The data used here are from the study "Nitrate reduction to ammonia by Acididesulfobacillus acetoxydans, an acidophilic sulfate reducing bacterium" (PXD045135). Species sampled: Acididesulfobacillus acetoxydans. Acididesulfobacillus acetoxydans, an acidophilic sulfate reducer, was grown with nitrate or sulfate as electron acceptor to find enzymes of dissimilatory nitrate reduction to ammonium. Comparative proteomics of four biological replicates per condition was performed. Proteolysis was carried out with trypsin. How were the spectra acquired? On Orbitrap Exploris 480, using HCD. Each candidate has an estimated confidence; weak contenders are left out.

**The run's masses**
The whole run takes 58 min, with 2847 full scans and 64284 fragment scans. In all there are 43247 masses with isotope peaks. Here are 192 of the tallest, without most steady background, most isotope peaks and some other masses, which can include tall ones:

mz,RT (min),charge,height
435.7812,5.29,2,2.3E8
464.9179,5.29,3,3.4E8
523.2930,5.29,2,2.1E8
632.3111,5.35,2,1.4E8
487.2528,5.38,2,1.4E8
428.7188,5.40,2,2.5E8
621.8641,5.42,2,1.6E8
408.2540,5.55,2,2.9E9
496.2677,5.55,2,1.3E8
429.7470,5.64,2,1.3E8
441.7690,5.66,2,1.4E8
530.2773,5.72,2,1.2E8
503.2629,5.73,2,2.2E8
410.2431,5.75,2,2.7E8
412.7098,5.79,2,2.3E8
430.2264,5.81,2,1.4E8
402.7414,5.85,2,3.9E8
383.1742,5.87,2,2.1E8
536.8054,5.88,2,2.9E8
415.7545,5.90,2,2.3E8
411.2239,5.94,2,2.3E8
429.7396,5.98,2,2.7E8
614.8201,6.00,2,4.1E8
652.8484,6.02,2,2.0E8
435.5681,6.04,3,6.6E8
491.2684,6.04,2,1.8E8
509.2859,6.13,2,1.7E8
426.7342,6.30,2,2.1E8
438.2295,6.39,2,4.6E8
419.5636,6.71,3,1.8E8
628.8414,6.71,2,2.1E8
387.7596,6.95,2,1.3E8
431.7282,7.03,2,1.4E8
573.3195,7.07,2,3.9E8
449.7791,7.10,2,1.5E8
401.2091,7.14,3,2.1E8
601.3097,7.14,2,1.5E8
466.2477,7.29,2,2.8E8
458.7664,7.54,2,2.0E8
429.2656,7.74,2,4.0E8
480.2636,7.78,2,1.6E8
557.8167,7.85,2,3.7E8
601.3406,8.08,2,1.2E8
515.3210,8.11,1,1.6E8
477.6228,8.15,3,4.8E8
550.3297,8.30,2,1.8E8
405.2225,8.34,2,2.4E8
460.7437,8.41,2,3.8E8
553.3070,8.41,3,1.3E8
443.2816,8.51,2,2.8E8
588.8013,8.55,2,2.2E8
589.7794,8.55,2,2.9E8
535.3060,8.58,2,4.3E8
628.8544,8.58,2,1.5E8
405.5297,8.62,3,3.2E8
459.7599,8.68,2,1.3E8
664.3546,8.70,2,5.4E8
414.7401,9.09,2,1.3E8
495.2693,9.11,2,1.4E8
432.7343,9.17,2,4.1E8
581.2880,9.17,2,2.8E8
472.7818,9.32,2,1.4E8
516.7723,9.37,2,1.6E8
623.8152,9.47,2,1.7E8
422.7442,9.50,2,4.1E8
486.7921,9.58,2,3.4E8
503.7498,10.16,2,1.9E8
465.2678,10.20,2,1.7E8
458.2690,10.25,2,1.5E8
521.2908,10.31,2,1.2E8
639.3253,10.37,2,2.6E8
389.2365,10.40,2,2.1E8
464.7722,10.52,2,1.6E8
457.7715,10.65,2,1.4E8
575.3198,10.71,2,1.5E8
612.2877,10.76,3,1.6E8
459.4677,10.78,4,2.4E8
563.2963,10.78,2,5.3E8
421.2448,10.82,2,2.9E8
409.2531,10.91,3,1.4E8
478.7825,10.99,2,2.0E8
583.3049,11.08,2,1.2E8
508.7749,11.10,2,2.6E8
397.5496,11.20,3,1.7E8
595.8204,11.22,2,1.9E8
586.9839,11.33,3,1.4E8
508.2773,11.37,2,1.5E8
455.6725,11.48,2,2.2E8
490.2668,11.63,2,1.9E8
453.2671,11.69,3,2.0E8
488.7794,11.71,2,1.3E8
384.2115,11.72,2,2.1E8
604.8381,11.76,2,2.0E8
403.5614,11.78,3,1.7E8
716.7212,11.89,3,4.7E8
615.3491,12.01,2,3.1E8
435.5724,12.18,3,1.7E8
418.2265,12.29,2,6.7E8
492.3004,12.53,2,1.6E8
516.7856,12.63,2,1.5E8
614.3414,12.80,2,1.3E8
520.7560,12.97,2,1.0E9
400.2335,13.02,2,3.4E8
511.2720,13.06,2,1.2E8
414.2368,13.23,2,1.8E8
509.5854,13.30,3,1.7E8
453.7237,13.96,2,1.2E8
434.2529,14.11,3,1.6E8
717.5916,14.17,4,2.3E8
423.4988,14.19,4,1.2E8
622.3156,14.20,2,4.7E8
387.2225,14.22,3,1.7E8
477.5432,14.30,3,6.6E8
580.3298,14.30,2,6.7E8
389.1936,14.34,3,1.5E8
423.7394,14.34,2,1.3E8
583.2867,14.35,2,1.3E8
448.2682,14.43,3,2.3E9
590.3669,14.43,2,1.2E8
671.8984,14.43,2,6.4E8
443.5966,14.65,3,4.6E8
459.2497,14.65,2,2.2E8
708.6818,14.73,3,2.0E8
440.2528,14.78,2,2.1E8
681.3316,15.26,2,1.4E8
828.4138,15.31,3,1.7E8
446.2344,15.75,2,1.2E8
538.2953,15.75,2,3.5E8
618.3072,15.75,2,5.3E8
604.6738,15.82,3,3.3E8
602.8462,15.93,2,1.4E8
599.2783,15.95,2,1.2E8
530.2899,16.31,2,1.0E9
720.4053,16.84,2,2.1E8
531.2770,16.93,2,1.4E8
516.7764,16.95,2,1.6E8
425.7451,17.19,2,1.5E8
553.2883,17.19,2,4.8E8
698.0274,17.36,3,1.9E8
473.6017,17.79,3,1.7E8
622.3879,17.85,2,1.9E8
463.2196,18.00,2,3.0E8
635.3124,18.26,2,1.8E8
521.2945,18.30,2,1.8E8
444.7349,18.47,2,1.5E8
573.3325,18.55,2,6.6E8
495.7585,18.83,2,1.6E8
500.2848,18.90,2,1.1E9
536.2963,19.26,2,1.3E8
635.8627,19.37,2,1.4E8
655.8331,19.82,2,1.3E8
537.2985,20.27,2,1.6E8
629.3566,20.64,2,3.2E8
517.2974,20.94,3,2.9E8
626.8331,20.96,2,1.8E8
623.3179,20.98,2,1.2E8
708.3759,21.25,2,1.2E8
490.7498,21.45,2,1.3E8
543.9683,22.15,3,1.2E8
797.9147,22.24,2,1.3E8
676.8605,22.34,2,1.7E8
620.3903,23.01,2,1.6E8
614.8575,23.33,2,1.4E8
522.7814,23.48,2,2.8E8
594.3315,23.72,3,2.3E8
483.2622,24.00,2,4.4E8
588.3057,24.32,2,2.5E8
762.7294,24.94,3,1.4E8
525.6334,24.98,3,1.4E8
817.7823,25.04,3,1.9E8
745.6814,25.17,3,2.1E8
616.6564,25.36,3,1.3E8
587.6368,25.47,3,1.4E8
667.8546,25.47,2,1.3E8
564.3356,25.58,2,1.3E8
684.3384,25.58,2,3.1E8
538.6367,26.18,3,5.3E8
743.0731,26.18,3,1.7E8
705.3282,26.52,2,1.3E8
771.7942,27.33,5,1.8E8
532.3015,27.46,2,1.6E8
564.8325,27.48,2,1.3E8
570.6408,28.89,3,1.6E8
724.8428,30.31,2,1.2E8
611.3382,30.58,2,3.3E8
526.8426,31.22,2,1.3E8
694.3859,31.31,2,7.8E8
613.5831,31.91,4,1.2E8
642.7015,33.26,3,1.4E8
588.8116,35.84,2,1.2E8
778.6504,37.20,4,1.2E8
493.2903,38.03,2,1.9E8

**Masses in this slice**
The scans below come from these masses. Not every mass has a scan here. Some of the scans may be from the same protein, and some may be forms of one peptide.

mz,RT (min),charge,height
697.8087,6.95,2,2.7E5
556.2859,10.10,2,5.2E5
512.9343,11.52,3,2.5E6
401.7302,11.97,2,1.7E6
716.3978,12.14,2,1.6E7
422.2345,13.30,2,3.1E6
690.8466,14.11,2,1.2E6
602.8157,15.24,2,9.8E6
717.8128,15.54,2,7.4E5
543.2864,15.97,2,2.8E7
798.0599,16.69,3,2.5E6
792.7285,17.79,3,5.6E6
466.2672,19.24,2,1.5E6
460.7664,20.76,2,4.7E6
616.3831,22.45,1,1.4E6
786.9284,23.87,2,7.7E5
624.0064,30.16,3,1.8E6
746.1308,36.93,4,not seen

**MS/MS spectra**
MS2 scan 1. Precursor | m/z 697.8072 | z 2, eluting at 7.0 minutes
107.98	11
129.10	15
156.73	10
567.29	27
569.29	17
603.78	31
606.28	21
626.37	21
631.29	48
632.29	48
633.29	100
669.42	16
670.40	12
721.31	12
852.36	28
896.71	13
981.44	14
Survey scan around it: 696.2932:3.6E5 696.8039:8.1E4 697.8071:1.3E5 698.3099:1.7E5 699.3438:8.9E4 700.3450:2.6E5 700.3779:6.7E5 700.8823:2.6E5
Sequence: MGPEKMDSTENR, 0.90
From: Adenosylhomocysteinase (ahcY, A0A8S0W2Z2)
Peak identities:
- y5, 606.28
- y6, 721.31
- y7, 852.36
- y10^2, 603.78
- y11^2, 632.29

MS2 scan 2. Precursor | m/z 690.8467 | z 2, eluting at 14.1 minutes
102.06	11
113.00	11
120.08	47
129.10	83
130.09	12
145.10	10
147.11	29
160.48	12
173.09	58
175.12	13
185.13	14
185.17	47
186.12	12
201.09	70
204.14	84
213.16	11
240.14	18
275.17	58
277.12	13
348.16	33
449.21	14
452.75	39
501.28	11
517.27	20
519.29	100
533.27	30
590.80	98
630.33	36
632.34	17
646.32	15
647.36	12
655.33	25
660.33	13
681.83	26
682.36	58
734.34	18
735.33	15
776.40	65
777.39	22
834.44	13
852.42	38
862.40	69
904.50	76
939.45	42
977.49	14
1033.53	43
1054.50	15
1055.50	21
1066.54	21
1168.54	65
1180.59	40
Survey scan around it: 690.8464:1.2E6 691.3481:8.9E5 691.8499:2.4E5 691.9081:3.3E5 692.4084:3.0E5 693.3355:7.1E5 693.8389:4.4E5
Sequence: AEFEKEQPFAGK, 0.99
From: Adenosylhomocysteinase (ahcY, A0A8S0W2Z2)
Peak identities:
- y1, 147.11
- y2, 204.14
- y3, 275.17
- y5, 519.29
- y6, 647.36
- y7, 776.40
- y8, 904.50
- y8^2, 452.75
- y9, 1033.53
- y9^2, 517.27
- y10, 1180.59
- y10^2, 590.80
- y11^2, 655.33
- b2, 201.09
- b3, 348.16
- b6, 734.34
- b7, 862.40
- y1-H2O, 129.10
- y1-NH3, 130.09
- y2-H2O, 186.12
- y6-NH3, 630.33
- y11-H2O^2, 646.32
- a2, 173.09
- p-H2O^2, 681.83
- int EF, 277.12
- immonium E, 102.06
- immonium F, 120.08

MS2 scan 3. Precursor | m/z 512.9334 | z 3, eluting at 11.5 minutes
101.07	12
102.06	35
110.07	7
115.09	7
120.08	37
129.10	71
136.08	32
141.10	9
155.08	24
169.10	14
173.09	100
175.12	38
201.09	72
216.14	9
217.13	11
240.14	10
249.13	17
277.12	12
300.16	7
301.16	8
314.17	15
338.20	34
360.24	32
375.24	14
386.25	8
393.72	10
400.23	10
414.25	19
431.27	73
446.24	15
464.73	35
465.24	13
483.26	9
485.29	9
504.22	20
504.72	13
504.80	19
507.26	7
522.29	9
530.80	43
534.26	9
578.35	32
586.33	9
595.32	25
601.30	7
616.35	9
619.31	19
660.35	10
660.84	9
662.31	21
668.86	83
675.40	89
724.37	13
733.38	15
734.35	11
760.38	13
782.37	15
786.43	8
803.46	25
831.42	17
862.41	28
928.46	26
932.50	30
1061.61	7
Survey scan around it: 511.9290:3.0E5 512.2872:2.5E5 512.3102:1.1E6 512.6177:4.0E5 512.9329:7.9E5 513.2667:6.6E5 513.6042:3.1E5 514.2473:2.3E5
Relative to scan 2, the neutral mass is about 156.10 Da heavier. Shared peaks include that scan's b2 and b7. Moved by the same mass: scan 2's y2 to 360.24 (y3 here), y3 to 431.27 (y4 here), y5 to 675.40 (y6 here), y6 to 803.46 (y7 here), y7 to 932.50 (y8 here).
Sequence: AEFEKEQPFAGKR, 0.99
From: Adenosylhomocysteinase (ahcY, A0A8S0W2Z2)
Peak identities:
- y1, 175.12
- y3, 360.24
- y4, 431.27
- y4^2, 216.14
- y5, 578.35
- y6, 675.40
- y6^2, 338.20
- y7, 803.46
- y8, 932.50
- y9^2, 530.80
- y10^2, 595.32
- y11^2, 668.86
- y11^3, 446.24
- y12^2, 733.38
- b2, 201.09
- b7, 862.41
- y4-NH3, 414.25
- y7-NH3, 786.43
- y7-NH3^2, 393.72
- y9-NH3^2, 522.29
- y10-H2O^2, 586.33
- y11-NH3^2, 660.35
- y12-H2O^2, 724.37
- a2, 173.09
- p-NH3^3, 507.26
- int EF-CO, 249.13
- int EF, 277.12
- int KEQP, 483.26
- int EFEK, 534.26
- immonium Q, 101.07
- immonium E, 102.06
- immonium F, 120.08

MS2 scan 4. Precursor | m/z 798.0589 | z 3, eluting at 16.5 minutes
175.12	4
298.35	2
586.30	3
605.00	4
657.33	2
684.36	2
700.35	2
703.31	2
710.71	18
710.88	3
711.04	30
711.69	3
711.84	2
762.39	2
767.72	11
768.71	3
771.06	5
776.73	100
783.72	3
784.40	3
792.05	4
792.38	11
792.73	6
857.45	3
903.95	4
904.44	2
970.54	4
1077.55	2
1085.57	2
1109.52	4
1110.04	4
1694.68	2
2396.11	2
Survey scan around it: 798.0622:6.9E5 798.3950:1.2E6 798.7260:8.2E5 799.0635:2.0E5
Sequence: M[+15.9949]DSTENRSTIRDISLAPQGER, 0.90
From: Adenosylhomocysteinase (ahcY, A0A8S0W2Z2)
Peak identities:
- y1, 175.12
- y5, 586.30
- y6, 657.33
- y8, 857.45
- y9, 970.54
- y10, 1085.57
- y19^3, 710.71
- b16^2, 903.95
- b20^2, 1109.52
- b12-NH3^2, 703.31
- p-CH4SO^3, 776.73
- p-H2O^3, 792.05
- p-NH3^3, 792.38
- y19^3 iso1, 711.04

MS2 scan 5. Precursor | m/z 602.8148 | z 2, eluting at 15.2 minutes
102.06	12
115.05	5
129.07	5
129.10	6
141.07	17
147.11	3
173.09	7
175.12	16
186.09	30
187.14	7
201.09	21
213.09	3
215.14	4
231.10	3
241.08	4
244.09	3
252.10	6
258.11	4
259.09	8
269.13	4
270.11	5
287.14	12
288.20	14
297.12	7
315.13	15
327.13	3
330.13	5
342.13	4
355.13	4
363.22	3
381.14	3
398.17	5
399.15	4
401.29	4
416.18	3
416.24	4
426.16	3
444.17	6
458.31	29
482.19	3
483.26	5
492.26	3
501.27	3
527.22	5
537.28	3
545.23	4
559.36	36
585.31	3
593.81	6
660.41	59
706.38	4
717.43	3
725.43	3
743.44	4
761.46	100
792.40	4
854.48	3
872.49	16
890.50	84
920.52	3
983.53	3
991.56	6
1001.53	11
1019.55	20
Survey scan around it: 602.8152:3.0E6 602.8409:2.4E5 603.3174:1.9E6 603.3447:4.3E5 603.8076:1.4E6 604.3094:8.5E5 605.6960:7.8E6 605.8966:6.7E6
Sequence: GGAEETTTGILR, 0.99
From: Adenosylhomocysteinase (ahcY, A0A8S0W2Z2)
Peak identities:
- y1, 175.12
- y2, 288.20
- y3, 401.29
- y4, 458.31
- y5, 559.36
- y6, 660.41
- y7, 761.46
- y8, 890.50
- y9, 1019.55
- b2, 115.05
- b3, 186.09
- b4, 315.13
- b5, 444.17
- b6, 545.23
- y7-H2O, 743.44
- y8-H2O, 872.49
- y9-H2O, 1001.53
- y9-H2O^2, 501.27
- y10-NH3^2, 537.28
- b4-H2O, 297.12
- b5-H2O, 426.16
- b6-H2O, 527.22
- a4, 287.14
- a5, 416.18
- p-H2O^2, 593.81
- int GA, 129.07
- int AE-CO, 173.09
- int AE, 201.09
- int ET-H2O, 213.09
- int ET, 231.10
- int EE-H2O, 241.08
- int GAE, 258.11
- int EE, 259.09
- int AEE, 330.13
- immonium E, 102.06

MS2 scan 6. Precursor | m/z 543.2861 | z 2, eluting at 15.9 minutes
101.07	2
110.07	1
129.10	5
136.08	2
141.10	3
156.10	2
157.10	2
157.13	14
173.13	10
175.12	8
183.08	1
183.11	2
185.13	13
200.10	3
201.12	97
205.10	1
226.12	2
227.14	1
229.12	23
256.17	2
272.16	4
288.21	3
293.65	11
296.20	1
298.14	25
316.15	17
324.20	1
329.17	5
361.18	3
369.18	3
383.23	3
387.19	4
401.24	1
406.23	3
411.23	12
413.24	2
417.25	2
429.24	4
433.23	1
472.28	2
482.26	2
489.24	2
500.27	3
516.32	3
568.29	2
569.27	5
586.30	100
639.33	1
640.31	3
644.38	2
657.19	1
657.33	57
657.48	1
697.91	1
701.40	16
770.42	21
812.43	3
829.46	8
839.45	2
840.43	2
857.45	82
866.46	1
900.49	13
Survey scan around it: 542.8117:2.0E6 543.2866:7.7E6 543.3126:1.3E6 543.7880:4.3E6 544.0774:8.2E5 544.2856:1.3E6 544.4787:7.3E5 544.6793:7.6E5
Relative to scan 4, this peptide measures about 1306.60 Da lighter. Recurring here: that scan's y1, y5, y6 and y8.
Sequence: DISLAPQGER, 0.99
From: Adenosylhomocysteinase (ahcY, A0A8S0W2Z2)
Peak identities:
- y1, 175.12
- y3, 361.18
- y4, 489.24
- y5, 586.30
- y5^2, 293.65
- y6, 657.33
- y6^2, 329.17
- y7, 770.42
- y8, 857.45
- b2, 229.12
- b3, 316.15
- b4, 429.24
- b5, 500.27
- y5-H2O, 568.29
- y5-NH3, 569.27
- y6-H2O, 639.33
- y6-NH3, 640.31
- y8-H2O, 839.45
- y8-NH3, 840.43
- b3-H2O, 298.14
- b4-H2O, 411.23
- b5-H2O, 482.26
- a2, 201.12
- a4, 401.24
- a5, 472.28
- int PQ, 226.12
- int SLA, 272.16
- immonium Q, 101.07
Looks chimeric with: ALAQGQVELR [z=2] - b2 185.13, b3 256.17, y2 288.21, y3 417.25, y4 516.32, y5 644.38, y6 701.40, y7 829.46, y8 900.49

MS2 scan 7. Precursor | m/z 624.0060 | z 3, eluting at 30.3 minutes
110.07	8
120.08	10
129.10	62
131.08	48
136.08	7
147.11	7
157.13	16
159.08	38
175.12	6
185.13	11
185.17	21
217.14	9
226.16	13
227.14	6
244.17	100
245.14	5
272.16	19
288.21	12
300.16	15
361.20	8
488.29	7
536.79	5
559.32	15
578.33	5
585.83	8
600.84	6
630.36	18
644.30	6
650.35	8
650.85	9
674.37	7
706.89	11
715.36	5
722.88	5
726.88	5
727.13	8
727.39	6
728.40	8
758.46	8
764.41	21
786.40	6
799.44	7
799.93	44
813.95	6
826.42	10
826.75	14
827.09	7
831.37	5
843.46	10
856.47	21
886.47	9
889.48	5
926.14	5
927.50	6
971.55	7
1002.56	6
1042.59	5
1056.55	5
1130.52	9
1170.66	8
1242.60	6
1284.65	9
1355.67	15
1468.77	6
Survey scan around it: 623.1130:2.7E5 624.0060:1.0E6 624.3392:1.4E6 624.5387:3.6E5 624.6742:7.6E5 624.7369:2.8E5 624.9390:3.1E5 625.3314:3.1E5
Sequence: SALADLEGAAKGSDNLIPK, 0.99
From: Methylmalonyl-CoA mutase (DEACI_1922, A0A8S0W337)
Peak identities:
- y1, 147.11
- y2, 244.17
- y8, 843.46
- y9, 971.55
- y10, 1042.59
- y12, 1170.66
- y12^2, 585.83
- y13^2, 650.35
- y14^2, 706.89
- y15^2, 764.41
- y16^2, 799.93
- y17^2, 856.47
- b2, 159.08
- b3, 272.16
- y1-H2O, 129.10
- y2-H2O, 226.16
- y2-NH3, 227.14
- y8-NH3, 826.42
- a2, 131.08
- int AL-CO, 157.13
- int AL, 185.13
- int LAD, 300.16
- y13^2 iso1, 650.85

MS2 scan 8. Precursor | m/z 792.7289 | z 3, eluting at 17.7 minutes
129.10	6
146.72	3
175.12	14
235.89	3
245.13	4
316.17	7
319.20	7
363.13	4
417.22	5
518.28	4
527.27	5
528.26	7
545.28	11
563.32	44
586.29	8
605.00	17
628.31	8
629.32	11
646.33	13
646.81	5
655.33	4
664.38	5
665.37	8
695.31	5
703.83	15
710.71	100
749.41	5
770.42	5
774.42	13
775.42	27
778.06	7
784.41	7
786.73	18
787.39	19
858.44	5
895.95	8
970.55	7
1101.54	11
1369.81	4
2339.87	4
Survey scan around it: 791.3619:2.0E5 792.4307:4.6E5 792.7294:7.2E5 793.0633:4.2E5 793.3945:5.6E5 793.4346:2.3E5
Against scan 4, the neutral mass is about 15.99 Da lighter. The peaks in common include scan 4's y1, y5, y9 and y19^3. Shifted by that mass, divided by the ion's charge: scan 4's b16^2 to 895.95, b20^2 to 1101.54.
Sequence: MDSTENRSTIRDISLAPQGER, 0.90
From: Adenosylhomocysteinase (ahcY, A0A8S0W2Z2)
Peak identities:
- y1, 175.12
- y4^2, 245.13
- y5, 586.29
- y7, 770.42
- y9, 970.55
- y19^3, 710.71
- b12^2, 703.83
- b16^2, 895.95
- b20^2, 1101.54
- b12-NH3^2, 695.31
- p-H2O^3, 786.73

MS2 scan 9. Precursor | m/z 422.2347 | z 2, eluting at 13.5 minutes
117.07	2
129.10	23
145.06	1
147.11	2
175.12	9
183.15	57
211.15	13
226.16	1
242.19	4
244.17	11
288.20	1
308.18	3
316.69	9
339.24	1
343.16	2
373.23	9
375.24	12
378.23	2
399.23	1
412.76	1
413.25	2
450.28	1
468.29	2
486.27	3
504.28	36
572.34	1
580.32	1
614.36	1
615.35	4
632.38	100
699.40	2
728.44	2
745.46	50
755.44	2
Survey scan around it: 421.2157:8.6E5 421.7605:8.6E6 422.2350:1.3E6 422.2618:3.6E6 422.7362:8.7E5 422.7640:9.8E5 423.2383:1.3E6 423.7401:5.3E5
Sequence: GSDNLIPK, 0.90
From: Methylmalonyl-CoA mutase (DEACI_1922, A0A8S0W337)
Peak identities:
- y1, 147.11
- y2, 244.17
- y6, 699.40
- b2, 145.06
- y1-H2O, 129.10
- y2-H2O, 226.16
- y3-H2O, 339.24
- a2, 117.07

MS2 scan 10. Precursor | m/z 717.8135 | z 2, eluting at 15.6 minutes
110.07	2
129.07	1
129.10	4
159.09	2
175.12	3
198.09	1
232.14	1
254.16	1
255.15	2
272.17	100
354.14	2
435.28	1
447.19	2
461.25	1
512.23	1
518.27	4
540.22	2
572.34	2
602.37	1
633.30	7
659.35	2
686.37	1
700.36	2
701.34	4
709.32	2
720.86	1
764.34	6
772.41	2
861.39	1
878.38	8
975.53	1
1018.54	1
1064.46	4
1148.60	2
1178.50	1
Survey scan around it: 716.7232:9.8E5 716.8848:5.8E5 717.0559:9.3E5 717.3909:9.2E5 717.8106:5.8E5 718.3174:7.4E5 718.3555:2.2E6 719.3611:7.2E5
Sequence: ENEMDNWGK[+42.0106]GGR, 0.15; [+42.0106]-ENEMDNWGKGGR, 0.10; something unlisted, 0.75
From: Interconverting Keto-and Enol-Groups (DEACI_1564, A0A8S0W887), if the peptide is right
Peak identities for the leading candidate:
- y1, 175.12
- y2, 232.14
- immonium W, 159.09

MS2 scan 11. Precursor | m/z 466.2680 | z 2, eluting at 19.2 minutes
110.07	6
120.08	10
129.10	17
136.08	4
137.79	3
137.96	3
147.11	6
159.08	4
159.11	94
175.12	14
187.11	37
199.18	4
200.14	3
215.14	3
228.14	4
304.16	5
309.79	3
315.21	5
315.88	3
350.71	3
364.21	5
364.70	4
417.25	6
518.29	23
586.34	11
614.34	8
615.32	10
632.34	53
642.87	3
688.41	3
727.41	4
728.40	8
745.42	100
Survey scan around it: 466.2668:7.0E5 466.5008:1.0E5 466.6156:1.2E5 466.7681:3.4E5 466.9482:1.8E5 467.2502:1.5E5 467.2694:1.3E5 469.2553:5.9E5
Sequence: SVLNTLER, 0.99
From: Ribosomal RNA small subunit methyltransferase E (DEACI_1267, A0A8S0X285)
Peak identities:
- y1, 175.12
- y2, 304.16
- y3, 417.25
- y4, 518.29
- y5, 632.34
- y6, 745.42
- b2, 187.11
- y5-NH3, 615.32
- y6-H2O, 727.41
- y6-NH3, 728.40
- y6-H2O^2, 364.21
- y6-NH3^2, 364.70
- a2, 159.11
- int LN-CO, 200.14
- int TL, 215.14
- int LN, 228.14

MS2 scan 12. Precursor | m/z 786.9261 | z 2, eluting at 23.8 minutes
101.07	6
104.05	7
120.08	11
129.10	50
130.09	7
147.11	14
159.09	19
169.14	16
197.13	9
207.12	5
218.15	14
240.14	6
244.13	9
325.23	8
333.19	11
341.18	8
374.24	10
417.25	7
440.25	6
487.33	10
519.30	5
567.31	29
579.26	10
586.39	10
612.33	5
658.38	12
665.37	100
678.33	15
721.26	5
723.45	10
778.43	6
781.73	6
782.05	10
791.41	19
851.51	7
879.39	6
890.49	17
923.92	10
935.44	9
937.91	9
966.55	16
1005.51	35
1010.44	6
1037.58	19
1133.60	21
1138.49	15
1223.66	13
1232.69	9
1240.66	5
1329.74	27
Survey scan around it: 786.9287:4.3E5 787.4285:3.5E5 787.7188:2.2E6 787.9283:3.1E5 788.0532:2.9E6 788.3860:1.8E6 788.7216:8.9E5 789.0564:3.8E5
Sequence: SGVPVKDVLVMDASR, 0.99
From: Ste24 endopeptidase (DEACI_2096, A0A8S0W831)
Peak identities:
- y3, 333.19
- y5, 579.26
- y6, 678.33
- y7, 791.41
- y8, 890.49
- y9, 1005.51
- y10, 1133.60
- y10^2, 567.31
- y11, 1232.69
- y12, 1329.74
- y12^2, 665.37
- b3, 244.13
- b4, 341.18
- b5, 440.25
- b12, 1240.66
- b12-NH3, 1223.66
- b12-NH3^2, 612.33
- p-NH3^2, 778.43
- int VP-CO, 169.14
- int VP, 197.13
- int PVK, 325.23
- immonium M, 104.05
Looks chimeric with: FSEKNESGMQWADQHVIGVAK [z=3] - y1 147.11, y2 218.15, y4 374.24, y5 487.33, y6 586.39, y8 851.51, b8 879.39, y9 966.55, b9 1010.44, y10 1037.58, b10 1138.49

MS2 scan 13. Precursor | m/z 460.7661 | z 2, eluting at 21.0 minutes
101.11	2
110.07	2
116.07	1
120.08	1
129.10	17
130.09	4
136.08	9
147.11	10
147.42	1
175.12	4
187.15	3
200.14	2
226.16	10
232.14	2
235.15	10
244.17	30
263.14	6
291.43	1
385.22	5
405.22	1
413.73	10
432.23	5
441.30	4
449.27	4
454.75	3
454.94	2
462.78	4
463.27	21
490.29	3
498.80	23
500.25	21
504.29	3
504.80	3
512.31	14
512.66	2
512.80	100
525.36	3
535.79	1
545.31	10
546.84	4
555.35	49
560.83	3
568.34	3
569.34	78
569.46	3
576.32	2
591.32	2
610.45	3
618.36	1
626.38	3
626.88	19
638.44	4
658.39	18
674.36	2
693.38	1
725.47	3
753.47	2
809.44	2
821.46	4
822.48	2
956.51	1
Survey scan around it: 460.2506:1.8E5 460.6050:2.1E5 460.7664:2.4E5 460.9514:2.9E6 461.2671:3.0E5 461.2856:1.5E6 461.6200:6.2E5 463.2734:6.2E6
Sequence: VYLLAEGR, 0.90
From: Adenosylhomocysteinase (ahcY, A0A8S0W2Z2)
Peak identities:
- y1, 175.12
- y2, 232.14
- y4, 432.23
- y5, 545.31
- y6, 658.39
- y7, 821.46
- b2, 263.14
- a2, 235.15
- immonium Y, 136.08

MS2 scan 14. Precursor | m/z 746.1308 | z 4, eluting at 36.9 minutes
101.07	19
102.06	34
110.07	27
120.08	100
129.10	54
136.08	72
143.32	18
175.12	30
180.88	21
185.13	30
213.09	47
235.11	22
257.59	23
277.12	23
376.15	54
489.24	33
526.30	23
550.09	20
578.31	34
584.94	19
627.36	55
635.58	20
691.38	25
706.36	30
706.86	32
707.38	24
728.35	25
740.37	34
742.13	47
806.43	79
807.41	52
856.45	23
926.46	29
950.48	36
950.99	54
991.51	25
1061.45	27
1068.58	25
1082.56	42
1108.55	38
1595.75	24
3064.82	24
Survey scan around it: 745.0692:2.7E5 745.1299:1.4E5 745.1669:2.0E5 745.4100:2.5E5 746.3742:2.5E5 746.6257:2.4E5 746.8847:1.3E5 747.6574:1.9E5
Sequence: HIQQALDFEPDYIIDDGGDLVTTIHR, 0.90
From: Adenosylhomocysteinase (ahcY, A0A8S0W2Z2)
Peak identities:
- y1, 175.12
- y4, 526.30
- y5, 627.36
- y10, 1068.58
- y13^2, 706.36
- y17^2, 950.48
- b5, 578.31
- b6, 691.38
- b7, 806.43
- int PDY, 376.15
- immonium Q, 101.07
- immonium E, 102.06
- immonium H, 110.07
- immonium F, 120.08
- immonium Y, 136.08
- y13^2 iso1, 706.86
- y17^2 iso1, 950.99

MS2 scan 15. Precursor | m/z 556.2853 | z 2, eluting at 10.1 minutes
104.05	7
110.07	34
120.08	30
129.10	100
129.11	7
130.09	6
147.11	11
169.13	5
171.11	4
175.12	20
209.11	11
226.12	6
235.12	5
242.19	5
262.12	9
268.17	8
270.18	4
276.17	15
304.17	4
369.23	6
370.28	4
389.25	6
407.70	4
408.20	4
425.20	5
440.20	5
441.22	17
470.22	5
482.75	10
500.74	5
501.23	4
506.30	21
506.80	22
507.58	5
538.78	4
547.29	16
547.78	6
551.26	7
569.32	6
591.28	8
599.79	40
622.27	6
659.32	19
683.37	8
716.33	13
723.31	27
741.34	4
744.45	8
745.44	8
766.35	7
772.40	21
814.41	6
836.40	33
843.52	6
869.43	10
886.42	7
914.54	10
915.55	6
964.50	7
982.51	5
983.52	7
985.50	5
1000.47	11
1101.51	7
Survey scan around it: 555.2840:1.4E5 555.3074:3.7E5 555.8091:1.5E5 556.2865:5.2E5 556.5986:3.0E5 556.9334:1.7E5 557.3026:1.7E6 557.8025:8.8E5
Sequence: FKITEM[+15.9949]GNR, 0.99
From: Ribosomal RNA small subunit methyltransferase E (DEACI_1267, A0A8S0X285)
Peak identities:
- y1, 175.12
- y5, 622.27
- y6, 723.31
- y7, 836.40
- y8, 964.50
- y8^2, 482.75
- b2, 276.17
- b3, 389.25
- y6-CH4SO, 659.32
- y7-CH4SO, 772.40
- p-NH3^2, 547.78
- immonium M, 104.05
- immonium F, 120.08
- immonium R, 129.11

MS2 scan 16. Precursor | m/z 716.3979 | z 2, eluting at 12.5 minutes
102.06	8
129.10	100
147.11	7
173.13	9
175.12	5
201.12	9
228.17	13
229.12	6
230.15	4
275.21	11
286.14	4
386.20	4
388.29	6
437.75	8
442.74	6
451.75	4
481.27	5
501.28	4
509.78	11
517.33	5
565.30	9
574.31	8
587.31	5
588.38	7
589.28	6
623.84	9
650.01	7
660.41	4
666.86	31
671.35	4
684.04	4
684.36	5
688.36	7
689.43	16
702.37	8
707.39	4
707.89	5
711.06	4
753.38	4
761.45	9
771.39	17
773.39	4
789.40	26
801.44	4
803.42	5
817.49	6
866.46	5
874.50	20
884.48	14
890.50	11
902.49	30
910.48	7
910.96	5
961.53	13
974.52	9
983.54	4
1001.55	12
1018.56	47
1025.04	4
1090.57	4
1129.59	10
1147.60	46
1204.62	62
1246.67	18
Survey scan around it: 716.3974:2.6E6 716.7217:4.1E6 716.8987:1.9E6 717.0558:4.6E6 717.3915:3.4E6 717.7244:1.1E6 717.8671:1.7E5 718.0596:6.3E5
Against scan 5, the neutral mass is about 227.17 Da heavier. Recurring here: that scan's y1, y6, y7 and y8.
Sequence: VKGGAEETTTGILR, 0.95
From: Adenosylhomocysteinase (ahcY, A0A8S0W2Z2)
Peak identities:
- y1, 175.12
- y6, 660.41
- y7, 761.45
- y8, 890.50
- y10, 1090.57
- y11, 1147.60
- y11^2, 574.31
- y12, 1204.62
- y13^2, 666.86
- b2, 228.17
- y11-H2O, 1129.59
- y11-H2O^2, 565.30
- p-H2O^2, 707.39
- immonium E, 102.06
- p-H2O^2 iso1, 707.89

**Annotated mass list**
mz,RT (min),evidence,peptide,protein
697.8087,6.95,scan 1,MGPEKMDSTENR,ahcY
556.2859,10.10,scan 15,FKITEM[+15.9949]GNR,Ribosomal RNA small subunit methyltransferase E (A0A8S0X285)
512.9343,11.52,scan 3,AEFEKEQPFAGKR,ahcY
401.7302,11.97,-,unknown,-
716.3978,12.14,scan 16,VKGGAEETTTGILR,ahcY
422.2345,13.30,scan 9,GSDNLIPK,Methylmalonyl-CoA mutase (A0A8S0W337)
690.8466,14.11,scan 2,AEFEKEQPFAGK,ahcY
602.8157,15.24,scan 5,GGAEETTTGILR,ahcY
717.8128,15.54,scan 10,ENEMDNWGK[+42.0106]GGR (only a guess),"Interconverting Keto-and Enol-Groups (A0A8S0W887), if the peptide is right"
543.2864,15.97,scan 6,DISLAPQGER,ahcY
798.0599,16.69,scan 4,M[+15.9949]DSTENRSTIRDISLAPQGER,ahcY
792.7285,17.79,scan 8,MDSTENRSTIRDISLAPQGER,ahcY
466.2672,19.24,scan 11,SVLNTLER,Ribosomal RNA small subunit methyltransferase E (A0A8S0X285)
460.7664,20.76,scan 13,VYLLAEGR,ahcY
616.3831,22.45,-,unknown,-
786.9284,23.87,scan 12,SGVPVKDVLVMDASR,Ste24 endopeptidase (A0A8S0W831)
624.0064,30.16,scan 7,SALADLEGAAKGSDNLIPK,Methylmalonyl-CoA mutase (A0A8S0W337)
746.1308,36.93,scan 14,HIQQALDFEPDYIIDDGGDLVTTIHR,ahcY

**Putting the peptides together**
- Scans 1, 2, 3, 4, 5, 6, 8, 13, 14 and 16: 9 peptides of Adenosylhomocysteinase (ahcY, A0A8S0W2Z2). These scans cover residues 1-26, 43-55, 119-144, 153-166 and 339-346 of its 425 residues.
- Scans 7 and 9: 2 peptides of Methylmalonyl-CoA mutase (DEACI_1922, A0A8S0W337). These scans cover residues 497-515 of its 546 residues.
- Scans 11 and 15: 2 peptides of Ribosomal RNA small subunit methyltransferase E (DEACI_1267, A0A8S0X285). These scans cover residues 5-13 and 180-187 of its 246 residues.